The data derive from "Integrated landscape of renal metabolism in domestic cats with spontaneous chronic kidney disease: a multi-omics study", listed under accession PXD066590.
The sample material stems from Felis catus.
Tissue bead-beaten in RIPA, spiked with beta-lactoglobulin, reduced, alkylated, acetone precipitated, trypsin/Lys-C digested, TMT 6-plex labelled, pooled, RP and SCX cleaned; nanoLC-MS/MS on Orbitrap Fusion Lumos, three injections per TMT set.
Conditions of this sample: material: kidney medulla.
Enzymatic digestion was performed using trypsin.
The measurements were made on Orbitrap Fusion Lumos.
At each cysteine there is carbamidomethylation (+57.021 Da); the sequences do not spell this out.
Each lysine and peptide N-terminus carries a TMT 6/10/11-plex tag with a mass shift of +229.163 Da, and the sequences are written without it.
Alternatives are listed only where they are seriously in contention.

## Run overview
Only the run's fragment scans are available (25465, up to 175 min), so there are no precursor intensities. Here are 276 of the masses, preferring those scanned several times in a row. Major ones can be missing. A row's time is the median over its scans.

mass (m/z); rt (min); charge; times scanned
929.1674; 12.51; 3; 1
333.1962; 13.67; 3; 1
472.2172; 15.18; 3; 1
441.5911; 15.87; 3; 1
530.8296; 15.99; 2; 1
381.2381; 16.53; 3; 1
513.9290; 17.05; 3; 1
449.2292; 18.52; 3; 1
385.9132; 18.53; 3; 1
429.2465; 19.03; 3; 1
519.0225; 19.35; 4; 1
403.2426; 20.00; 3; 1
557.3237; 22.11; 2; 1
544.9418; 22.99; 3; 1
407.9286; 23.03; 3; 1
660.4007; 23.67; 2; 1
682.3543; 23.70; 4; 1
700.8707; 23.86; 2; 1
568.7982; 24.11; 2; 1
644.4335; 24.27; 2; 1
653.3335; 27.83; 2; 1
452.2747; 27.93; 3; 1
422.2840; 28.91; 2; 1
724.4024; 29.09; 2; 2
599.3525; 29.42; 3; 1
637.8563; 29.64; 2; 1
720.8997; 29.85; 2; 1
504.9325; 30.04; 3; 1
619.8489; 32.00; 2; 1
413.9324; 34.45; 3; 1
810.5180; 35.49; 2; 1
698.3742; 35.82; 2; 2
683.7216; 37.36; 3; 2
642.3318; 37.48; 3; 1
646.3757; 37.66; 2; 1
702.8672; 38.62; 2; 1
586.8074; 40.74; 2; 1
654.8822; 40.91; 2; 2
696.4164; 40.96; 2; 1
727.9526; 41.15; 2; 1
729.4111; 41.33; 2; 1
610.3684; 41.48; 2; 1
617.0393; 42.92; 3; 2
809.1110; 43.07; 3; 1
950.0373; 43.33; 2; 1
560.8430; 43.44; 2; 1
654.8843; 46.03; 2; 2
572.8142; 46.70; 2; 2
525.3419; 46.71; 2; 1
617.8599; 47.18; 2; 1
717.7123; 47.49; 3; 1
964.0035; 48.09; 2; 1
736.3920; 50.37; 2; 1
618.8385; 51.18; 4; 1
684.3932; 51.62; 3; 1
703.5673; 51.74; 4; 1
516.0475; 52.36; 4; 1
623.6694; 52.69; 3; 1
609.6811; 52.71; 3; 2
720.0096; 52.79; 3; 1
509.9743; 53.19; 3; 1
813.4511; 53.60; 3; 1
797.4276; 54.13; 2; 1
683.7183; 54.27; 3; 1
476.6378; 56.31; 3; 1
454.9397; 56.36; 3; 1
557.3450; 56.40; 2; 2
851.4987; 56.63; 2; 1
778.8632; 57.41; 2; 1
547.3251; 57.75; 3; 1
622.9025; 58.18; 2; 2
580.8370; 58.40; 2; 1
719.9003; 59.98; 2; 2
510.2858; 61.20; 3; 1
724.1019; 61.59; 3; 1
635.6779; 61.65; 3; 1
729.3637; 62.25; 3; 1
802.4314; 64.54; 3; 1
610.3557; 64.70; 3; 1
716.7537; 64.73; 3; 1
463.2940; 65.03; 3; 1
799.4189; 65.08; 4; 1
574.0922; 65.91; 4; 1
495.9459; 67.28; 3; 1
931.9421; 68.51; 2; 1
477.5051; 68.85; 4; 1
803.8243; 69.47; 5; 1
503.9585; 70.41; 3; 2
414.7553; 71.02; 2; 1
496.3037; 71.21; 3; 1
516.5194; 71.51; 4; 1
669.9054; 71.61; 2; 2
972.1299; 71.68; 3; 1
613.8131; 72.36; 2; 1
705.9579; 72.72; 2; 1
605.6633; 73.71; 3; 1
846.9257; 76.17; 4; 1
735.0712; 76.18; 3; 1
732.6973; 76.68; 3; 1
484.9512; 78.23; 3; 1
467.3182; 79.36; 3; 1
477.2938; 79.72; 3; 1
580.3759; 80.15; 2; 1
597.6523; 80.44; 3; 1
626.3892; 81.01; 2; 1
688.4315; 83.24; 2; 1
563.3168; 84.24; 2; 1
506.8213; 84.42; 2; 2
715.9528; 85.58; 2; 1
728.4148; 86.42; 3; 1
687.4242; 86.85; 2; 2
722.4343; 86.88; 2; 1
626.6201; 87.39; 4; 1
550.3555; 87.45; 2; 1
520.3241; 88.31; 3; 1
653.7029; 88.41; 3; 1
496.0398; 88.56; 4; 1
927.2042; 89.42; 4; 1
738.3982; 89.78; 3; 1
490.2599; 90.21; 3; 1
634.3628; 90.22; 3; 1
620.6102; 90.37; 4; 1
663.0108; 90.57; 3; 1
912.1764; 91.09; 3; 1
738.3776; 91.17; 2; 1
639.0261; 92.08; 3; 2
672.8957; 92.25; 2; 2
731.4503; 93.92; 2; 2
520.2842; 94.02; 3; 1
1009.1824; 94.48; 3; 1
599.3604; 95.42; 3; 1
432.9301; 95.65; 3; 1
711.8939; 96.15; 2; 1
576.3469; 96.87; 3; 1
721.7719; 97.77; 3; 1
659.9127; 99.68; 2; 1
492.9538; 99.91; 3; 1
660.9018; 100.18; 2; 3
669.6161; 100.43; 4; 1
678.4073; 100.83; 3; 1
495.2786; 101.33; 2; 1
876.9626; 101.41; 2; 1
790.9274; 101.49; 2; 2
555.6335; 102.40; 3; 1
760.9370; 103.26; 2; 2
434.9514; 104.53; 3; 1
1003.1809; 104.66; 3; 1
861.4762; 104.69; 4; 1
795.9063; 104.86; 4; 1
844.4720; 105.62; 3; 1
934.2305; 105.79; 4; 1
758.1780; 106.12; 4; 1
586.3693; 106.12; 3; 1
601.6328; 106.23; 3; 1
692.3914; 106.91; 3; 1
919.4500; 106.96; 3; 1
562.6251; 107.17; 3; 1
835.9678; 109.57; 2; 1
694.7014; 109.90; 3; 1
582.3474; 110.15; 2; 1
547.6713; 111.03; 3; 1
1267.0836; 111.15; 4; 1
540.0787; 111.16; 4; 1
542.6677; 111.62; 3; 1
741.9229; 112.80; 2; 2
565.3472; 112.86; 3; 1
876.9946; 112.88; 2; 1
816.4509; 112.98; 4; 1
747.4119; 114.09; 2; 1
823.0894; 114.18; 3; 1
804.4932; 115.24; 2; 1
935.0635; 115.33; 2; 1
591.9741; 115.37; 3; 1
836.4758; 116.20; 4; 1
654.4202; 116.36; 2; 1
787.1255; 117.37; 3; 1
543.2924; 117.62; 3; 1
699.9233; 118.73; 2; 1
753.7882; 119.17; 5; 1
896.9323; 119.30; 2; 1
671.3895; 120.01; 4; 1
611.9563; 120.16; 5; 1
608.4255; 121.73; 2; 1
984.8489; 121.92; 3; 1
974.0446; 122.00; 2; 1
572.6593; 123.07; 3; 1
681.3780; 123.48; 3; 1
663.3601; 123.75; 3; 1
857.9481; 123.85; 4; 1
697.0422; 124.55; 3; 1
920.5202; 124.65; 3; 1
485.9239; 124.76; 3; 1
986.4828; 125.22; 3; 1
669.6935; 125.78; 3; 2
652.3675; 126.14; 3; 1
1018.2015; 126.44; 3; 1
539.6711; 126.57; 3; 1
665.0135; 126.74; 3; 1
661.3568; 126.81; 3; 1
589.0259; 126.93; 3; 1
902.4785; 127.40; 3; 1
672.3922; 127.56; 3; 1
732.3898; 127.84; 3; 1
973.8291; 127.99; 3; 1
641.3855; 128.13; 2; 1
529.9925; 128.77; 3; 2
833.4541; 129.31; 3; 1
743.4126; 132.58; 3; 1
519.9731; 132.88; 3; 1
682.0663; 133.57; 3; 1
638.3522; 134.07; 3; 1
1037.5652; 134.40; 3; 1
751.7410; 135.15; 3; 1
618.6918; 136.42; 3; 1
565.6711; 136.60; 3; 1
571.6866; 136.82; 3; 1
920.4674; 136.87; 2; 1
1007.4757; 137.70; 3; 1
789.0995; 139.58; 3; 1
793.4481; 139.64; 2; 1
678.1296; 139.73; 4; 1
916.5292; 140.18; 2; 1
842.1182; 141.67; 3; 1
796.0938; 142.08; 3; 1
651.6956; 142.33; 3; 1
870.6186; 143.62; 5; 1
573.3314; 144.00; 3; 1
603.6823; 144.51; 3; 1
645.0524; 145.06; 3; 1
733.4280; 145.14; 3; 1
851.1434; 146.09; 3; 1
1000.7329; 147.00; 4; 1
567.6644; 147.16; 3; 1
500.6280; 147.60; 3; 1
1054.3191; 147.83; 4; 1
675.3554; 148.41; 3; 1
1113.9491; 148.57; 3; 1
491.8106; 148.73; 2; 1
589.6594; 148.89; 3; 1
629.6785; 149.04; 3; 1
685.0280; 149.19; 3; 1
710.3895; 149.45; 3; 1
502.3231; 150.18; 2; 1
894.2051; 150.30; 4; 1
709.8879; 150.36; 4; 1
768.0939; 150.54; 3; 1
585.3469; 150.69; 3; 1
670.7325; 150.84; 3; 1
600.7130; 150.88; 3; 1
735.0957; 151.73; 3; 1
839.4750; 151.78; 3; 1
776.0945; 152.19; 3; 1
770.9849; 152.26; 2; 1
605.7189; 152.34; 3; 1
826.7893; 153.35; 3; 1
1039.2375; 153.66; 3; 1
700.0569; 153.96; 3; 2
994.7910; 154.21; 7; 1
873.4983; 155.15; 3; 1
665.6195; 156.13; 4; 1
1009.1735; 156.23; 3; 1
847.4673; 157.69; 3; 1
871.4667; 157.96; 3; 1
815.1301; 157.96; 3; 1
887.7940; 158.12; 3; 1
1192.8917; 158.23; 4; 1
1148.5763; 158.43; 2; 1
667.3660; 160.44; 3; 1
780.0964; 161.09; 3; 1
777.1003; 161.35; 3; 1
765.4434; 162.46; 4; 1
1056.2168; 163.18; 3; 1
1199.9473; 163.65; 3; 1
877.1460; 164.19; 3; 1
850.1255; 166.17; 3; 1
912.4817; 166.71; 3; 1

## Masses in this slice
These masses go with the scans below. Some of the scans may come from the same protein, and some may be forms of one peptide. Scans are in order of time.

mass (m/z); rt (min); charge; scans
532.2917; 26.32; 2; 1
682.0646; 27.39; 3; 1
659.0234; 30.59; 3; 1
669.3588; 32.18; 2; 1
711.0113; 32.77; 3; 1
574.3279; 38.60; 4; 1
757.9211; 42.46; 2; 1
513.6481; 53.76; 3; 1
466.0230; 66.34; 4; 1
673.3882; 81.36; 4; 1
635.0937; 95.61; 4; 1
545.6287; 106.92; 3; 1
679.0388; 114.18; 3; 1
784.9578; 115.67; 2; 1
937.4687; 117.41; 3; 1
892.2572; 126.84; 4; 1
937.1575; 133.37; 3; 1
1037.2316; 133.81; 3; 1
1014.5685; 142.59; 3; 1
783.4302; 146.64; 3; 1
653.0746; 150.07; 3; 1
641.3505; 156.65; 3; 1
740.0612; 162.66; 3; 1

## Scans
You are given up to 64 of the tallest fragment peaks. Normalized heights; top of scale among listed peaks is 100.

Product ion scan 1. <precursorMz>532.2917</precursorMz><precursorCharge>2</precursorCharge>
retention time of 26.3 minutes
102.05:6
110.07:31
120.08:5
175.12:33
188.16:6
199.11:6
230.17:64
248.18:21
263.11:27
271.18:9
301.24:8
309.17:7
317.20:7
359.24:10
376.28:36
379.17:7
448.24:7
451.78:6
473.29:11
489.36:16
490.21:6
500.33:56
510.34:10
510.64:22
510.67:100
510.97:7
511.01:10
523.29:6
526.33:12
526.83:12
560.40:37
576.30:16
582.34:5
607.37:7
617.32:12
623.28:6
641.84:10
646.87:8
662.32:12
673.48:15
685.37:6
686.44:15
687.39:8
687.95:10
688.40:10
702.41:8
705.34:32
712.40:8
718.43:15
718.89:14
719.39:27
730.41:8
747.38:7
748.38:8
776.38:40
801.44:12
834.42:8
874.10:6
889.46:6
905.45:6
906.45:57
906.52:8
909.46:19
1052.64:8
Candidates, best first:
- SMQEALR (95%)
Protein: Carbohydrate kinase PfkB domain-containing protein (KHK, A0ABI7XFM4)
Peak annotations: 102.05: immonium E, 175.12: y1+, 230.17: intact tag, 271.18: y2-NH3+, 317.20: b1+, 359.24: y3+, 448.24: b2+, 523.29: precursor-H2O++, 576.30: b3+, 705.34: b4+, 747.38: y6+, 748.38: a5+, 776.38: b5+, 889.46: b6+

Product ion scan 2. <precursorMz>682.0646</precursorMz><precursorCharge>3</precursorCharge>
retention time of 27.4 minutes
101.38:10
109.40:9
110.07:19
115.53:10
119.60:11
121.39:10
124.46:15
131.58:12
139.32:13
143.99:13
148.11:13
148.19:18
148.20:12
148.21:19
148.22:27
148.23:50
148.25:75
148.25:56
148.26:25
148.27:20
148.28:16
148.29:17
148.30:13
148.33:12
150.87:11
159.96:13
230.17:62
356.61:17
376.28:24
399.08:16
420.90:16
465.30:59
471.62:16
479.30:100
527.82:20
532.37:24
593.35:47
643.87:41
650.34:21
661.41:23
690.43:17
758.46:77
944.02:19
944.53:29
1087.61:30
Candidates, best first:
- QKNQPMTPEGVK (99%)
Protein: Ketoreductase domain-containing protein (HSD17B4, A0ABI7YJ45)
Peak annotations: 230.17: intact tag, 376.28: y1+, 479.30: b4++, 527.82: b5++, 532.37: y3+, 593.35: b6++, 643.87: b7++, 661.41: y4+, 758.46: y5+, 1087.61: y8+

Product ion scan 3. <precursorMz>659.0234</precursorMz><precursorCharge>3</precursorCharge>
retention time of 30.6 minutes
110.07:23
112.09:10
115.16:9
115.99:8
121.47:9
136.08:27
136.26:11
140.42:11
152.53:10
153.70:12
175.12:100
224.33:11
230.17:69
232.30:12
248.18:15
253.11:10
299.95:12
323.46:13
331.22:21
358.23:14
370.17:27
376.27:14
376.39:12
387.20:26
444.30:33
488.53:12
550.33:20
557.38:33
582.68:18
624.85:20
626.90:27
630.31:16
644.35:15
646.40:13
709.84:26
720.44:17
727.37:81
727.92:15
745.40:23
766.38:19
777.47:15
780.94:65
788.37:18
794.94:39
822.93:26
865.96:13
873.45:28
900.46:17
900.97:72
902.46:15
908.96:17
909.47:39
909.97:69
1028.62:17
Candidates, best first:
- TIIYGNSNRPSGVPDR (99%)
Protein: Ig lambda variable (A0A291NH92)
Peak annotations: 112.09: immonium R-NH3, 136.08: immonium Y, 175.12: y1+, 230.17: intact tag, 331.22: b1+, 370.17: y3-NH3+, 387.20: y3+, 444.30: b2+, 557.38: b3+, 624.85: b9++, 630.31: y6+, 709.84: y13++, 720.44: b4+, 727.37: y7+, 745.40: b12++, 766.38: y14++, 777.47: b5+, 794.94: b13++, 822.93: y15++, 900.97: b15++

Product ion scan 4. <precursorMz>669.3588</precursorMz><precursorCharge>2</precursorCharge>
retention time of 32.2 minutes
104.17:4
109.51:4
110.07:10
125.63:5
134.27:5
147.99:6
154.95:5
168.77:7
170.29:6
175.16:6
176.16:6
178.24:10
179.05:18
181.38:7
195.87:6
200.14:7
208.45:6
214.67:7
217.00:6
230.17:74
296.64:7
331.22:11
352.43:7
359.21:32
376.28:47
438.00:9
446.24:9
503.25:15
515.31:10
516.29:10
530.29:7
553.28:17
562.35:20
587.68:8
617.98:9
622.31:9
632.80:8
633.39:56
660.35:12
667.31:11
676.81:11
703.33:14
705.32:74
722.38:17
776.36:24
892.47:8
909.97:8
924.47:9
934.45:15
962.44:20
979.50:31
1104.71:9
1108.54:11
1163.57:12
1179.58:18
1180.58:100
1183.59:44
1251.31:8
Candidates, best first:
- ESGSDAWK (99%)
Protein: aldehyde dehydrogenase (NAD(+)) (ALDH7A1, A0ABI7ZXA3)
Peak annotations: 230.17: intact tag, 331.22: a1+, 359.21: b1+, 376.28: y1+, 446.24: b2+, 562.35: y2+, 633.39: y3+, 660.35: precursor-H2O++, 705.32: b5+, 776.36: b6+, 892.47: y6+, 934.45: a7+, 962.44: b7+, 979.50: y7+

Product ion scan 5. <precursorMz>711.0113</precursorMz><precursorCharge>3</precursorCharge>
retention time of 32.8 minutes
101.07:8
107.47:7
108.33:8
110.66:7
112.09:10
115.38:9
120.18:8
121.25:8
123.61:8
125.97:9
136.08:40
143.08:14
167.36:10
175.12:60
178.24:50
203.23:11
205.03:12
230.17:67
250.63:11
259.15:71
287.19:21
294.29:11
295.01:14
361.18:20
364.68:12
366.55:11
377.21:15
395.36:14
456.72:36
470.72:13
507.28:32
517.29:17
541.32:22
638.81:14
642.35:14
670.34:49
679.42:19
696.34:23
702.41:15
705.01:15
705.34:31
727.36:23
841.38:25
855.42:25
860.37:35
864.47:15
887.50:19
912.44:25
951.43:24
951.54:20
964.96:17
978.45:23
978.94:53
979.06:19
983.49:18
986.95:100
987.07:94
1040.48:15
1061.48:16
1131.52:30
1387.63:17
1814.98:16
Candidates, best first:
- GYGYGQGAGTLNMDRGER (99%)
Protein: Cysteine and glycine-rich protein 2 (CSRP2, A0ABI7WVF4)
Peak annotations: 101.07: immonium Q, 112.09: immonium R-NH3, 136.08: immonium Y, 175.12: y1+, 230.17: intact tag, 250.63: y4-NH3++, 259.15: y4++, 287.19: b1+, 361.18: y3+, 507.28: b3+, 517.29: y4+, 638.81: y12++, 642.35: a4+, 670.34: b4+, 705.01: precursor-H2O+++, 705.34: precursor-NH3+++, 727.36: b5+, 841.38: y16++, 855.42: b6+, 860.37: y7-NH3+, 912.44: b7+, 1131.52: y10-NH3+, 1387.63: y13-NH3+

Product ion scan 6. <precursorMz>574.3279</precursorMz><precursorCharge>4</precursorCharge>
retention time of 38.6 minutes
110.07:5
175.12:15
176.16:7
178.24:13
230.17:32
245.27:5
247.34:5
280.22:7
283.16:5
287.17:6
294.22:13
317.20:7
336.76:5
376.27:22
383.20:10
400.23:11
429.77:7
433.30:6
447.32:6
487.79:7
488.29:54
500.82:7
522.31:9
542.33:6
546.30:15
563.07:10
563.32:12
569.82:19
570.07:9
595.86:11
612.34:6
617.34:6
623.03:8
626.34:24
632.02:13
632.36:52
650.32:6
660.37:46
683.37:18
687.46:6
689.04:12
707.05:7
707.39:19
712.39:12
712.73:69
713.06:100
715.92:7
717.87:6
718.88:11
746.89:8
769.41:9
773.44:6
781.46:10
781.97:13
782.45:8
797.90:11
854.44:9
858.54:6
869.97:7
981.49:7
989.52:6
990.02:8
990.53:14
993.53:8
Candidates, best first:
- KICDFENATKPQR (99%)
Protein: Ketoreductase domain-containing protein (HSD17B4, A0ABI7YJ45)
Peak annotations: 175.12: y1+, 230.17: intact tag, 294.22: b1++, 383.20: y3-NH3+, 400.23: y3+, 429.77: y5++, 488.29: b4++, 522.31: y7++, 569.82: precursor-H2O++++, 570.07: precursor-NH3++++, 617.34: b6-H2O++, 626.34: b6++, 632.36: b10+++, 660.37: y9++, 683.37: b7++, 707.39: b12+++, 717.87: y10++, 718.88: b8++, 769.41: b9++, 797.90: y11++, 854.44: y12++, 858.54: y5+

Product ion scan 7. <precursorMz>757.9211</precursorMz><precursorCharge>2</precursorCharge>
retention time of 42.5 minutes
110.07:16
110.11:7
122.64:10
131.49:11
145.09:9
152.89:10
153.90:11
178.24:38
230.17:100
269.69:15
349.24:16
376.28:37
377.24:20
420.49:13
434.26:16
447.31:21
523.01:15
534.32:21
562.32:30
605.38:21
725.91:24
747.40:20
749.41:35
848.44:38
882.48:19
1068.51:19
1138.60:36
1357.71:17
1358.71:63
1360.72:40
Candidates, best first:
- FGQANYSAAK (99%)
Protein: Ketoreductase domain-containing protein (HSD17B4, A0ABI7YJ45)
Peak annotations: 230.17: intact tag, 349.24: a1+, 376.28: y1+, 377.24: b1+, 434.26: b2+, 447.31: y2+, 534.32: a3+, 562.32: b3+, 605.38: y4+, 747.40: b5+, 749.41: precursor-NH3++, 882.48: y6+, 1138.60: y9+

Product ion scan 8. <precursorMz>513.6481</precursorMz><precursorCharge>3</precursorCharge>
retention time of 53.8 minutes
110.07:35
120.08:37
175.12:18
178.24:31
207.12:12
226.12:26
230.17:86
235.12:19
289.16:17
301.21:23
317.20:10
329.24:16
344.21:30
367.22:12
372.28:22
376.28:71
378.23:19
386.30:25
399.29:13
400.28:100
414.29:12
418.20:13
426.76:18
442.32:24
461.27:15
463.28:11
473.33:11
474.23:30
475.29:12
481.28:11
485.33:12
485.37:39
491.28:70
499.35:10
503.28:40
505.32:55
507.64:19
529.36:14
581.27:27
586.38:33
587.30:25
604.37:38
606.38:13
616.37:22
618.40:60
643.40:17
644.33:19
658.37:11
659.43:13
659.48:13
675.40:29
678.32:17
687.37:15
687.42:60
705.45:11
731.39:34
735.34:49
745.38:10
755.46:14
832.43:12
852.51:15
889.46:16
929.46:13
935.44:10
Candidates, best first:
- VSLGTPHLEK (98%)
Protein: Elongator complex protein 1 (ELP1, A0ABI7WIS0)
Peak annotations: 110.07: immonium H, 230.17: intact tag, 329.24: b1+, 376.28: y1+, 378.23: y4++, 426.76: y5++, 461.27: b7++, 505.32: y2+, 507.64: precursor-H2O+++, 529.36: b3+, 586.38: b4+, 618.40: y3+, 659.43: a5+, 687.42: b5+, 755.46: y4+, 852.51: y5+
Another precursor seems to contribute: NFIAQGPYENR, 3+, precursor 513.27. Ions: 175.12: y1+, 289.16: y2+, 418.20: y3+, 491.28: b2+, 581.27: y4+, 604.37: b3+, 675.40: b4+, 678.32: y5+, 735.34: y6+

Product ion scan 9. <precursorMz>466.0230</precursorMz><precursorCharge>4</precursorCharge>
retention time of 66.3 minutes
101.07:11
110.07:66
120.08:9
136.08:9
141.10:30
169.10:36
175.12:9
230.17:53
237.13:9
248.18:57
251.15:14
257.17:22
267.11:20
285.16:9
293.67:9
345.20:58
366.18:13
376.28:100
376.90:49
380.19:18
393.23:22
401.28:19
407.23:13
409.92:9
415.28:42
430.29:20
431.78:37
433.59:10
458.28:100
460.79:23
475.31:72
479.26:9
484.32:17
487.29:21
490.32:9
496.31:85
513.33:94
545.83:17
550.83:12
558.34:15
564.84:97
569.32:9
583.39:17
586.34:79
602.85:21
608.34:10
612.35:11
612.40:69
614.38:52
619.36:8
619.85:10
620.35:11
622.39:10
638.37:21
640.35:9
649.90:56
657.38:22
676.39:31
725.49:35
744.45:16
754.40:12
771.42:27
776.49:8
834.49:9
Candidates, best first:
- DLQANVEHLVHK (99%)
Protein: ATP-dependent 6-phosphofructokinase (PFKM, A0ABI8AH60)
Peak annotations: 101.07: immonium Q, 110.07: immonium H, 230.17: intact tag, 237.13: VH internal, 251.15: HL internal, 257.17: y2++, 267.11: EH internal, 285.16: ANV internal, 345.20: b1+, 366.18: VEH internal, 376.28: y1+, 380.19: EHL internal, 430.29: a2+, 431.78: y5++, 458.28: b2+, 479.26: VEHL internal, 487.29: y6-H2O++, 496.31: y2-NH3+, 513.33: y2+, 545.83: y7++, 558.34: a3+, 569.32: b3-NH3+, 586.34: b3+, 602.85: y8++, 612.40: y3+, 638.37: y9++, 640.35: b4-NH3+, 657.38: b4+, 725.49: y4+, 754.40: b5-NH3+, 771.42: b5+

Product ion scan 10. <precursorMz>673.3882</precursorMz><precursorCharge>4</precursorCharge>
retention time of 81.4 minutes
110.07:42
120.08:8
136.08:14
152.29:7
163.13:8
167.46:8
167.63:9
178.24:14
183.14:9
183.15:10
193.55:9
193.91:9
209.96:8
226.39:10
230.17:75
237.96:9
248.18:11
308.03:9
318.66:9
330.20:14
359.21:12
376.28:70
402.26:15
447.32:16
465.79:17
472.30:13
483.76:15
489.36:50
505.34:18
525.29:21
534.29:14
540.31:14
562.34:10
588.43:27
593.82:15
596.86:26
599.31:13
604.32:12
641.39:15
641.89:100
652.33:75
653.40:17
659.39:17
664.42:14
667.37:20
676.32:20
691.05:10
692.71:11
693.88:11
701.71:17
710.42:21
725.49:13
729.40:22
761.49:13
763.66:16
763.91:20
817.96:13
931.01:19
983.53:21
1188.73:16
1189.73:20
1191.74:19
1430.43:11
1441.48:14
Candidates, best first:
- TKDEFLINSQTTEHVIK (99%)
Protein: isoleucine--tRNA ligase (IARS2, A0ABI7W322)
Peak annotations: 110.07: immonium H, 120.08: immonium F, 230.17: intact tag, 376.28: y1+, 402.26: b3++, 489.36: y2+, 540.31: b5++, 588.43: y3+, 596.86: b6++, 653.40: b7++, 701.71: b14+++, 710.42: b8++, 725.49: y4+, 817.96: b10++, 983.53: b13++

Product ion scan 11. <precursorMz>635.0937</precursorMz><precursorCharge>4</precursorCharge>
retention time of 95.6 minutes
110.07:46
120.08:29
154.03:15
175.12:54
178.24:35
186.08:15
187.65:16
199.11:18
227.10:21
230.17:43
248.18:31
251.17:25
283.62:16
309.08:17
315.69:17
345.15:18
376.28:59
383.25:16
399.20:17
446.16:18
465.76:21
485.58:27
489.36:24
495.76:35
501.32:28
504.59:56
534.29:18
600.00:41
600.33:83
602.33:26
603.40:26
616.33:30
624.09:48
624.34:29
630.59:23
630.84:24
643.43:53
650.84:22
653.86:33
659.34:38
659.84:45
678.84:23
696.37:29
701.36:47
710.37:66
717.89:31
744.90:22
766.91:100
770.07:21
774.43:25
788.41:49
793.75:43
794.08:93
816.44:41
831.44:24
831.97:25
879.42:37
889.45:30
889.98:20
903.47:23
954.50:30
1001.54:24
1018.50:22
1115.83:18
Candidates, best first:
- TSSAREELQSTLVFEEIGRR (99%)
Protein: Ketoreductase domain-containing protein (HSD17B4, A0ABI7YJ45)
Peak annotations: 120.08: immonium F, 175.12: y1+, 230.17: intact tag, 251.17: y4++, 315.69: y5++, 495.76: b7++, 501.32: y4+, 616.33: b9++, 630.59: precursor-H2O++++, 630.84: precursor-NH3++++, 650.84: b10-H2O++, 653.86: y11++, 659.84: b10++, 701.36: b11-H2O++, 710.37: b11++, 717.89: y12++, 766.91: b12++, 774.43: y13++, 788.41: b19+++, 816.44: b13++, 889.45: y7-NH3+, 889.98: b14++, 903.47: y15++, 954.50: b15++

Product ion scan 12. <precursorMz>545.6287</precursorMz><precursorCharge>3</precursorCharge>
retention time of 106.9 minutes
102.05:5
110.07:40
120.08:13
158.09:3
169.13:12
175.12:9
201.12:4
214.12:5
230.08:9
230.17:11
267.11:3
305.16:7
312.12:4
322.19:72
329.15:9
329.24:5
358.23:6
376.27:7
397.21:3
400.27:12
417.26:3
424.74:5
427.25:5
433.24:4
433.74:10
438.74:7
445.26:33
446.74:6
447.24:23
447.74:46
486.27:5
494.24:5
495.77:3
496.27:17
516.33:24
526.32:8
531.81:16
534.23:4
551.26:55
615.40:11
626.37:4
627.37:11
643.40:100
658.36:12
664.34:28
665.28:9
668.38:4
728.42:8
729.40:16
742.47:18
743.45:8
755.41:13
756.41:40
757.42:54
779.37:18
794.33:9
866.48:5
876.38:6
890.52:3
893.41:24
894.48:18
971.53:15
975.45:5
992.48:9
Candidates, best first:
- GASVVVNDLGGDFR (99%)
Protein: Ketoreductase domain-containing protein (HSD17B4, A0ABI7YJ45)
Peak annotations: 120.08: immonium F, 158.09: y1-NH3+, 175.12: y1+, 214.12: VN internal, 230.08: ND internal, 230.17: intact tag, 305.16: y2-NH3+, 322.19: y2+, 329.15: VND internal, 358.23: b2+, 417.26: a3+, 427.25: b3-H2O+, 445.26: b3+, 494.24: y4+, 526.32: b4-H2O+, 534.23: y5-NH3+, 551.26: y5+, 615.40: a5+, 643.40: b5+, 664.34: y6+, 742.47: b6+, 779.37: y7+, 876.38: y8-NH3+, 893.41: y8+, 971.53: b8+, 975.45: y9-NH3+, 992.48: y9+

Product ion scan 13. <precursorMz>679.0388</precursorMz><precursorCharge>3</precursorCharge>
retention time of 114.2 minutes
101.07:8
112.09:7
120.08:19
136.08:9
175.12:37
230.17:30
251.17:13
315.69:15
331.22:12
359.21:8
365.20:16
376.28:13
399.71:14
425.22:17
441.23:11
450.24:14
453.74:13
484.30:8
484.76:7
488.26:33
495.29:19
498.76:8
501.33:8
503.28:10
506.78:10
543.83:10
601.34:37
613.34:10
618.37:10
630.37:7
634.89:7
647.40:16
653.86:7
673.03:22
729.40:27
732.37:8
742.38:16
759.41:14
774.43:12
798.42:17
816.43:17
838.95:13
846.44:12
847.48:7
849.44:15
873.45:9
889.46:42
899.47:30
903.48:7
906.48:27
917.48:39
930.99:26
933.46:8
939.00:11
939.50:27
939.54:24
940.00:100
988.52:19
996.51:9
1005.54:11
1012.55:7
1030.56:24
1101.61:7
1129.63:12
Against scan 11, this peptide measures about 502.25 Da lighter. The peaks in common include scan 11's y1+, y4+, y4++, y5++, y11++ and y13++.
Candidates, best first:
- EELQSTLVFEEIGRR (99%)
Protein: Ketoreductase domain-containing protein (HSD17B4, A0ABI7YJ45)
Peak annotations: 101.07: immonium Q, 112.09: immonium R-NH3, 120.08: immonium F, 175.12: y1+, 230.17: intact tag, 251.17: y4++, 315.69: y5++, 331.22: y2+, 359.21: b1+, 453.74: y7++, 484.30: y4-NH3+, 488.26: b2+, 501.33: y4+, 503.28: y8++, 601.34: b3+, 613.34: y5-NH3+, 630.37: y5+, 653.86: y11++, 673.03: precursor-H2O+++, 729.40: b4+, 742.38: y6-NH3+, 759.41: y6+, 774.43: y13++, 798.42: b5-H2O+, 816.43: b5+, 838.95: y14++, 889.46: y7-NH3+, 899.47: b6-H2O+, 906.48: y7+, 917.48: b6+, 930.99: b14++, 988.52: y8-NH3+, 1005.54: y8+, 1012.55: b7-H2O+, 1030.56: b7+, 1101.61: y9-NH3+, 1129.63: b8+

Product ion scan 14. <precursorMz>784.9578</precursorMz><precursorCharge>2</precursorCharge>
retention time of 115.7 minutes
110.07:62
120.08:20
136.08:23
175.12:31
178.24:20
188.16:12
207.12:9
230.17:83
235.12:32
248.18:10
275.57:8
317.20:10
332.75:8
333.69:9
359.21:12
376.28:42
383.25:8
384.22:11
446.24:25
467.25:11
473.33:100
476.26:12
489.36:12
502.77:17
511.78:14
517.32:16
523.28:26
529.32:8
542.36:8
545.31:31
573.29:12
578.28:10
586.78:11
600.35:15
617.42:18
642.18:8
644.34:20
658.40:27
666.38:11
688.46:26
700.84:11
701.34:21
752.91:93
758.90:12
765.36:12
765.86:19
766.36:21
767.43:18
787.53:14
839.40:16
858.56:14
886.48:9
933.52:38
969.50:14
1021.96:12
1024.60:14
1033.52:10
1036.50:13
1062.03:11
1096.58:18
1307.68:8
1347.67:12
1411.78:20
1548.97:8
Candidates, best first:
- ESVLQFYPK (99%)
Protein: SUMO-activating enzyme subunit 2 (UBA2, A0ABI7XL37)
Peak annotations: 120.08: immonium F, 136.08: immonium Y, 230.17: intact tag, 359.21: b1+, 376.28: y1+, 446.24: b2+, 473.33: y2+, 517.32: a3+, 545.31: b3+, 658.40: b4+, 933.52: b6+, 1024.60: y6+, 1096.58: b7+

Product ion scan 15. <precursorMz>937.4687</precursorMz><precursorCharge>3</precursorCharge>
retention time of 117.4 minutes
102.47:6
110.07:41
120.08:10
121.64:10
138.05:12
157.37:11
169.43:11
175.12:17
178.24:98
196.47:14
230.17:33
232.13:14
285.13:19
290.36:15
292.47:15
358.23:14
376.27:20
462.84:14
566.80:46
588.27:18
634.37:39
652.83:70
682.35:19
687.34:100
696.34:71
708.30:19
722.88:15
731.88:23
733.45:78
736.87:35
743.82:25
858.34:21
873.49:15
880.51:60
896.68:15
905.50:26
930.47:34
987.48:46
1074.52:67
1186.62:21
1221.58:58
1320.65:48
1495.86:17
Candidates, best first:
- QYLVFHDGDSVVFSGPAGNSVETR (99%)
Protein: Acylamino-acid-releasing enzyme (RNF123, A0ABI7ZM50)
Peak annotations: 110.07: immonium H, 120.08: immonium F, 175.12: y1+, 230.17: intact tag, 285.13: FH internal, 358.23: b1+, 566.80: b7++, 634.37: b3+, 652.83: b9++, 687.34: y6-H2O+, 696.34: b10++, 733.45: b4+, 736.87: b11-H2O++, 880.51: b5+, 930.47: y9+, 987.48: y10+, 1074.52: y11+, 1221.58: y12+, 1320.65: y13+

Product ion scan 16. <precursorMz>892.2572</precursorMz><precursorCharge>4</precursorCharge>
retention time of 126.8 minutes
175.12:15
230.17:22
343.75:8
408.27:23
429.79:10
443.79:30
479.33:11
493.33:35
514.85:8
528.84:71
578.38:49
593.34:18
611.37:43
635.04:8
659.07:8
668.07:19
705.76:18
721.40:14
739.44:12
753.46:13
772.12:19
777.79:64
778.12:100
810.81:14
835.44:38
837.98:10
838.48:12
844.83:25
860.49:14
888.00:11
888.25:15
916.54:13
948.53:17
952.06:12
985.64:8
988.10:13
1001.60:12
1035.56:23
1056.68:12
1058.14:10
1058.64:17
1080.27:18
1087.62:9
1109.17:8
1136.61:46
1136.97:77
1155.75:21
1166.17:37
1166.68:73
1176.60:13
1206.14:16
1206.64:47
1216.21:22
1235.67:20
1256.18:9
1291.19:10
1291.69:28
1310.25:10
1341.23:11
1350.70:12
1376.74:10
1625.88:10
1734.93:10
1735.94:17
Candidates, best first:
- VKEAVAVPNRPPDAVLTDVTSLNQAALYR (99%)
Protein: Ketoreductase domain-containing protein (HSD17B4, A0ABI7YJ45)
Peak annotations: 175.12: y1+, 230.17: intact tag, 343.75: b2++, 408.27: b3++, 443.79: b4++, 493.33: b5++, 528.84: b6++, 578.38: b7++, 593.34: y5+, 611.37: b13+++, 635.04: b14+++, 668.07: b15+++, 705.76: b16+++, 721.40: y6+, 739.44: b17+++, 753.46: b10-NH3++, 777.79: b18+++, 778.12: b18+++ 13C, 810.81: b19+++, 835.44: y7+, 888.00: precursor-NH3++++, 888.25: precursor-NH3++++ 13C, 916.54: b13++, 948.53: y8+, 952.06: b14++, 985.64: b5+, 1001.60: b15++, 1035.56: y9+, 1056.68: b6+, 1058.14: b16++, 1058.64: b16++ 13C, 1136.61: y10+, 1155.75: b7+, 1166.17: b18++, 1166.68: b18++ 13C, 1206.14: y22++, 1235.67: y11+, 1291.19: y24++, 1291.69: y24++ 13C, 1350.70: y12+, 1734.93: y16+, 1735.94: y16+ 13C

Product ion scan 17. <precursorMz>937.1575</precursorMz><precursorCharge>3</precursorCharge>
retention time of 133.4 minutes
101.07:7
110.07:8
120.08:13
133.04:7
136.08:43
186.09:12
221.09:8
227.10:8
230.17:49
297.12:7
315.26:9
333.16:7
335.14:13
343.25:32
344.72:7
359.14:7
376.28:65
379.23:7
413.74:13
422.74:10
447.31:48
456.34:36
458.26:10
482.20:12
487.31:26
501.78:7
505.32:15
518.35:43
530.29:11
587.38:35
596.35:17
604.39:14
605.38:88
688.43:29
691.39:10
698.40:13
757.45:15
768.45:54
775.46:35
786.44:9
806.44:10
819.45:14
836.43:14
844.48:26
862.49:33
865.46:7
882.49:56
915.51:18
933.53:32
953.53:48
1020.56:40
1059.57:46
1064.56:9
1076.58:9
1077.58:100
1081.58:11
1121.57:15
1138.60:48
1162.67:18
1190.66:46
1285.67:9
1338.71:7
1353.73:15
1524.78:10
Compared with scan 7, this peptide measures about 1294.62 Da heavier. Recurring here: scan 7's y1+, y2+, y4+, y6+ and y9+.
Candidates, best first:
- IIMTSSASGIYGNFGQANYSAAK (99%)
Protein: Ketoreductase domain-containing protein (HSD17B4, A0ABI7YJ45)
Peak annotations: 101.07: immonium Q, 120.08: immonium F, 136.08: immonium Y, 186.09: GQ internal, 221.09: YG internal, 230.17: intact tag, 315.26: a1+, 333.16: FGQ internal, 335.14: YGN internal, 343.25: b1+, 376.28: y1+, 447.31: y2+, 456.34: b2+, 482.20: YGNF internal, 518.35: y3+, 587.38: b3+, 605.38: y4+, 688.43: b4+, 757.45: b5-H2O+, 768.45: y5+, 775.46: b5+, 844.48: b6-H2O+, 862.49: b6+, 865.46: y6-NH3+, 882.49: y6+, 915.51: b7-H2O+, 933.53: b7+, 953.53: y7+, 1020.56: b8+, 1059.57: b9-H2O+, 1064.56: y8-NH3+, 1077.58: b9+, 1081.58: y8+, 1121.57: y9-NH3+, 1138.60: y9+, 1162.67: a10+, 1190.66: b10+, 1285.67: y10+, 1353.73: b11+, 1524.78: b13+

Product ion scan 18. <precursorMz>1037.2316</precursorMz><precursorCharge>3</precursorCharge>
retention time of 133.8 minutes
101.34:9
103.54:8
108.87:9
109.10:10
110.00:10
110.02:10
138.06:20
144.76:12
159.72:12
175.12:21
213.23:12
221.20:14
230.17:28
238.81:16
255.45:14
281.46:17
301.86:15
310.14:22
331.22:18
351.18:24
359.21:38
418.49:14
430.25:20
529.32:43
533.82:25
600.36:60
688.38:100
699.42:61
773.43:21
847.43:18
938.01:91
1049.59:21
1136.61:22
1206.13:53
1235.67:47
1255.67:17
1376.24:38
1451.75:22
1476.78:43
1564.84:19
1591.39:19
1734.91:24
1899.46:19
Against scan 16, the neutral mass is about 456.33 Da lighter. Shared peaks include that scan's y1+, y10+, y11+ and y22++. Shifted by that mass, divided by the ion's charge: scan 16's b5+ to 529.32 (b3+ here), b6+ to 600.36 (b4+ here), b7+ to 699.42 (b5+ here), b13++ to 688.38 (b11++ here), b15++ to 773.43 (b13++ here).
Candidates, best first:
- EAVAVPNRPPDAVLTDVTSLNQAALYR (90%)
Protein: Ketoreductase domain-containing protein (HSD17B4, A0ABI7YJ45)
Peak annotations: 175.12: y1+, 230.17: intact tag, 310.14: PPD internal, 331.22: a1+, 359.21: b1+, 430.25: b2+, 529.32: b3+, 533.82: b8++, 600.36: b4+, 688.38: b11++, 699.42: b5+, 773.43: b13++, 938.01: b16++, 1049.59: b8-NH3+, 1136.61: y10+, 1206.13: y22++, 1235.67: y11+, 1255.67: y23++, 1376.24: y26++, 1451.75: y13+, 1564.84: y14+

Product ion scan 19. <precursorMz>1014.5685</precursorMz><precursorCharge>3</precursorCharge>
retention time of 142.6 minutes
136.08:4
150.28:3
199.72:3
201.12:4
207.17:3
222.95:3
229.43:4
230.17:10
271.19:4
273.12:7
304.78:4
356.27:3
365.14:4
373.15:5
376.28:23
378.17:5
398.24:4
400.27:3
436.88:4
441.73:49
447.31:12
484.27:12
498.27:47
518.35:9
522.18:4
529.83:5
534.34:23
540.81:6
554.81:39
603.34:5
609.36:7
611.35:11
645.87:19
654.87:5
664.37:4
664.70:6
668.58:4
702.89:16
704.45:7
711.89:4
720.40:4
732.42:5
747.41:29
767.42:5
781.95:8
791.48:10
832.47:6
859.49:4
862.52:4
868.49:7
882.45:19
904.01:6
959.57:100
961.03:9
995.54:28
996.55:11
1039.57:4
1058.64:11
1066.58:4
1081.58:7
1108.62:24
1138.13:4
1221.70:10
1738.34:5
Candidates, best first:
- IHETGDIIISNAYVDLVPASGISAK (99%)
Protein: Ketoreductase domain-containing protein (HSD17B4, A0ABI7YJ45)
Peak annotations: 136.08: immonium Y, 201.12: IS internal, 230.17: intact tag, 273.12: SNA internal, 376.28: y1+, 378.17: YVD internal, 441.73: b6++, 447.31: y2+, 498.27: b7++, 534.34: y3+, 554.81: b8++, 609.36: b3+, 611.35: b9++, 645.87: b10-H2O++, 654.87: b10++, 702.89: b11-H2O++, 704.45: y5+, 711.89: b11++, 747.41: b12++, 767.42: b5+, 791.48: y6+, 862.52: y7+, 882.45: b6+, 959.57: y8+, 995.54: b7+, 1058.64: y9+, 1081.58: b18-H2O++, 1108.62: b8+, 1221.70: b9+

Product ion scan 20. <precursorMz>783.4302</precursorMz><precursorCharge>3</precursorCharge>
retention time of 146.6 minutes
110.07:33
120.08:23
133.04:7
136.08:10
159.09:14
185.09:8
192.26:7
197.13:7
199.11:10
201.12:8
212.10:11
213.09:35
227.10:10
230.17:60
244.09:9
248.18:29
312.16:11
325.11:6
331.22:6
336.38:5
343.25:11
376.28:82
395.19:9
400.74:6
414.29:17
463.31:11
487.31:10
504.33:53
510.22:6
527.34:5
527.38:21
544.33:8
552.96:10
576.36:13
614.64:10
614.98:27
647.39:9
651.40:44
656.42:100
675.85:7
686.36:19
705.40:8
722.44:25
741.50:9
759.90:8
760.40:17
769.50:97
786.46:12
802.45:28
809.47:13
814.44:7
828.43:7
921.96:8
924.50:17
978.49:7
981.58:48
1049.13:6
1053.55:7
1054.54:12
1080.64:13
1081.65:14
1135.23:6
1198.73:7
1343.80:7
Candidates, best first:
- LALELPDVTNEDSAFQK (99%)
Protein: Regulator of microtubule dynamics protein 3 (RMDN3, A0ABI7XJ25)
Peak annotations: 120.08: immonium F, 185.09: PD-CO internal, 201.12: VT internal, 213.09: PD internal, 230.17: intact tag, 244.09: NE internal, 312.16: PDV internal, 343.25: b1+, 376.28: y1+, 414.29: b2+, 487.31: y2-NH3+, 504.33: y2+, 527.38: b3+, 651.40: y3+, 656.42: b4+, 722.44: y4+, 741.50: a5+, 769.50: b5+, 809.47: y5+, 924.50: y6+, 981.58: b7+, 1053.55: y7+, 1080.64: b8+, 1081.65: b8+ 13C

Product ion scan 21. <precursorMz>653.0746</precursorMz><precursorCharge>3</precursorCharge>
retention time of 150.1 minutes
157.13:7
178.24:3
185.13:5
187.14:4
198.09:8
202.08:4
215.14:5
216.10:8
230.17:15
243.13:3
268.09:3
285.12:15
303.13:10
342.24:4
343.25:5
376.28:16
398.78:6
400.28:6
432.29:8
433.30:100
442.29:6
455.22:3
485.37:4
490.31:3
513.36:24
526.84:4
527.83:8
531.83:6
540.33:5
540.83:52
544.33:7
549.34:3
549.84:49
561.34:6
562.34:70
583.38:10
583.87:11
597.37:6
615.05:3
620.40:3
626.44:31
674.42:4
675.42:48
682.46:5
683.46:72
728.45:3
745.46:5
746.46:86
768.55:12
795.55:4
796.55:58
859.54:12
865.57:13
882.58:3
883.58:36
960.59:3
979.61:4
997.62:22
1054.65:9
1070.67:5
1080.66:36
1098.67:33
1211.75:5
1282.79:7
Candidates, best first:
- LGLLGLSNTIALEGK (99%)
Protein: Ketoreductase domain-containing protein (HSD17B4, A0ABI7YJ45)
Peak annotations: 157.13: IA-CO internal, 185.13: IA internal, 187.14: TI-CO internal, 198.09: NT-H2O internal, 202.08: SN internal, 215.14: TI internal, 216.10: NT internal, 230.17: intact tag, 243.13: LE internal, 285.12: SNT-H2O internal, 303.13: SNT internal, 343.25: b1+, 376.28: y1+, 400.28: b2+, 433.30: y2+, 485.37: a3+, 513.36: b3+, 544.33: y3-H2O+, 562.34: y3+, 626.44: b4+, 675.42: y4+, 683.46: b5+, 728.45: y5-H2O+, 746.46: y5+, 768.55: a6+, 796.55: b6+, 859.54: y6+, 865.57: b7-H2O+, 883.58: b7+, 960.59: y7+, 979.61: b8-H2O+, 997.62: b8+, 1070.67: a9+, 1080.66: b9-H2O+, 1098.67: b9+, 1211.75: b10+, 1282.79: b11+

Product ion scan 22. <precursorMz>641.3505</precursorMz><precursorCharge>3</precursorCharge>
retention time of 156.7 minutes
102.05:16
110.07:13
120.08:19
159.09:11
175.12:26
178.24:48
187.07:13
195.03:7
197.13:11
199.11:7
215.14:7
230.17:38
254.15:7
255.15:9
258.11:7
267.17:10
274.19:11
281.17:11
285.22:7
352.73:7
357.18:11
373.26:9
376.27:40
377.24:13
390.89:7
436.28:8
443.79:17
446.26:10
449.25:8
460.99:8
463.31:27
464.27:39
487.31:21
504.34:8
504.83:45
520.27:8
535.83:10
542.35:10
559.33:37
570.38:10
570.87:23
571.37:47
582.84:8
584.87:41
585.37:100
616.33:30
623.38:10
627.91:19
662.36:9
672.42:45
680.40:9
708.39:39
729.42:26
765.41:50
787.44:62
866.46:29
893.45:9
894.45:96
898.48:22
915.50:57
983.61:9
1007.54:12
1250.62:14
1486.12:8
Candidates, best first:
- FSPFGEIQDIWVVR (99%)
Protein: RRM domain-containing protein (RBM45, A0ABI7ZM93)
Peak annotations: 102.05: immonium E, 120.08: immonium F, 159.09: immonium W, 175.12: y1+, 187.07: GE internal, 230.17: intact tag, 274.19: y2+, 357.18: IQD internal, 373.26: y3+, 377.24: b1+, 436.28: a2+, 446.26: b2-H2O+, 449.25: y7-H2O++, 464.27: b2+, 559.33: y4+, 672.42: y5+, 680.40: a4+, 708.39: b4+, 765.41: b5+, 787.44: y6+, 866.46: a6+, 894.45: b6+, 898.48: y7-NH3+, 915.50: y7+, 1007.54: b7+, 1250.62: b9+

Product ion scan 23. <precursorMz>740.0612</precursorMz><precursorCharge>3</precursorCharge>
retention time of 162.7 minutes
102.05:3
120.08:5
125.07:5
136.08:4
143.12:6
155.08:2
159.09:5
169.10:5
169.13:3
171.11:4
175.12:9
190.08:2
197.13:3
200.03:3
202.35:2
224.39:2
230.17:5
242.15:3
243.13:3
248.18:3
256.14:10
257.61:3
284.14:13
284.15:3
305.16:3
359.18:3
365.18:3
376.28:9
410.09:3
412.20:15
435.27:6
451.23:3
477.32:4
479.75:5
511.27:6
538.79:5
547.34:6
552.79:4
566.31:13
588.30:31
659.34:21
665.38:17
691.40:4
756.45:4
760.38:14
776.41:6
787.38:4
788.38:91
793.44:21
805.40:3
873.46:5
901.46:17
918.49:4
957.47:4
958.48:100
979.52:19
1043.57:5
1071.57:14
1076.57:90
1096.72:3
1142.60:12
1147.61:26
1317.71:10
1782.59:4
Candidates, best first:
- GWDAEIGIAPWQVMLFR (99%)
Protein: Prothrombin (F2, A0ABI7XSQ2)
Peak annotations: 102.05: immonium E, 120.08: immonium F, 143.12: IG-CO internal, 159.09: immonium W, 169.10: AP internal, 171.11: IG internal, 175.12: y1+, 230.17: intact tag, 242.15: GIA internal, 243.13: EI internal, 256.14: PW-CO internal, 284.14: PW internal, 305.16: y2-NH3+, 359.18: QVM internal, 412.20: PWQ internal, 435.27: y3+, 511.27: PWQV internal, 538.79: y8++, 566.31: y4+, 588.30: b3+, 659.34: b4+, 665.38: y5+, 760.38: a5+, 776.41: y6-NH3+, 788.38: b5+, 793.44: y6+, 873.46: y15++, 901.46: b6+, 958.48: b7+, 979.52: y7+, 1043.57: a8+, 1071.57: b8+, 1076.57: y8+, 1142.60: b9+, 1147.61: y9+, 1317.71: y11+

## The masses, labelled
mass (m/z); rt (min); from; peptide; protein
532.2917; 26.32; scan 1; SMQEALR; KHK
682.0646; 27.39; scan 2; QKNQPMTPEGVK; HSD17B4
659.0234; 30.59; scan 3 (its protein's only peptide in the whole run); TIIYGNSNRPSGVPDR; Ig lambda variable (A0A291NH92) (rests on one peptide)
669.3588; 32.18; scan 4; ESGSDAWK; ALDH7A1
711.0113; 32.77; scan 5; GYGYGQGAGTLNMDRGER; CSRP2
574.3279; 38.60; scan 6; KICDFENATKPQR; HSD17B4
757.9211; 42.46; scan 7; FGQANYSAAK; HSD17B4
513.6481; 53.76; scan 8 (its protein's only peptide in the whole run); VSLGTPHLEK; ELP1 (rests on one peptide)
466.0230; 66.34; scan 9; DLQANVEHLVHK; PFKM
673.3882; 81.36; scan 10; TKDEFLINSQTTEHVIK; IARS2
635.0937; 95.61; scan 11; TSSAREELQSTLVFEEIGRR; HSD17B4
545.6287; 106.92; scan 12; GASVVVNDLGGDFR; HSD17B4
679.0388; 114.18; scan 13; EELQSTLVFEEIGRR; HSD17B4
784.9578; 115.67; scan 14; ESVLQFYPK; UBA2
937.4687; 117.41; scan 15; QYLVFHDGDSVVFSGPAGNSVETR; RNF123
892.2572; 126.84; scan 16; VKEAVAVPNRPPDAVLTDVTSLNQAALYR; HSD17B4
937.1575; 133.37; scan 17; IIMTSSASGIYGNFGQANYSAAK; HSD17B4
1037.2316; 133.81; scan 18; EAVAVPNRPPDAVLTDVTSLNQAALYR; HSD17B4
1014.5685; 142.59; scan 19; IHETGDIIISNAYVDLVPASGISAK; HSD17B4
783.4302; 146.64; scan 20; LALELPDVTNEDSAFQK; RMDN3
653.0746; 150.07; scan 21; LGLLGLSNTIALEGK; HSD17B4
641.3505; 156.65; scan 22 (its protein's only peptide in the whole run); FSPFGEIQDIWVVR; RBM45 (rests on one peptide)
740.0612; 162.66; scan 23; GWDAEIGIAPWQVMLFR; Prothrombin (A0ABI7XSQ2)

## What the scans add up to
- Scans 2, 6, 7, 11, 12, 13, 16, 17, 18, 19 and 21: 11 peptides of Ketoreductase domain-containing protein (HSD17B4, A0ABI7YJ45). These scans cover residues 33-46, 146-183, 259-270, 275-287, 454-482 and 566-610 of its 712 residues.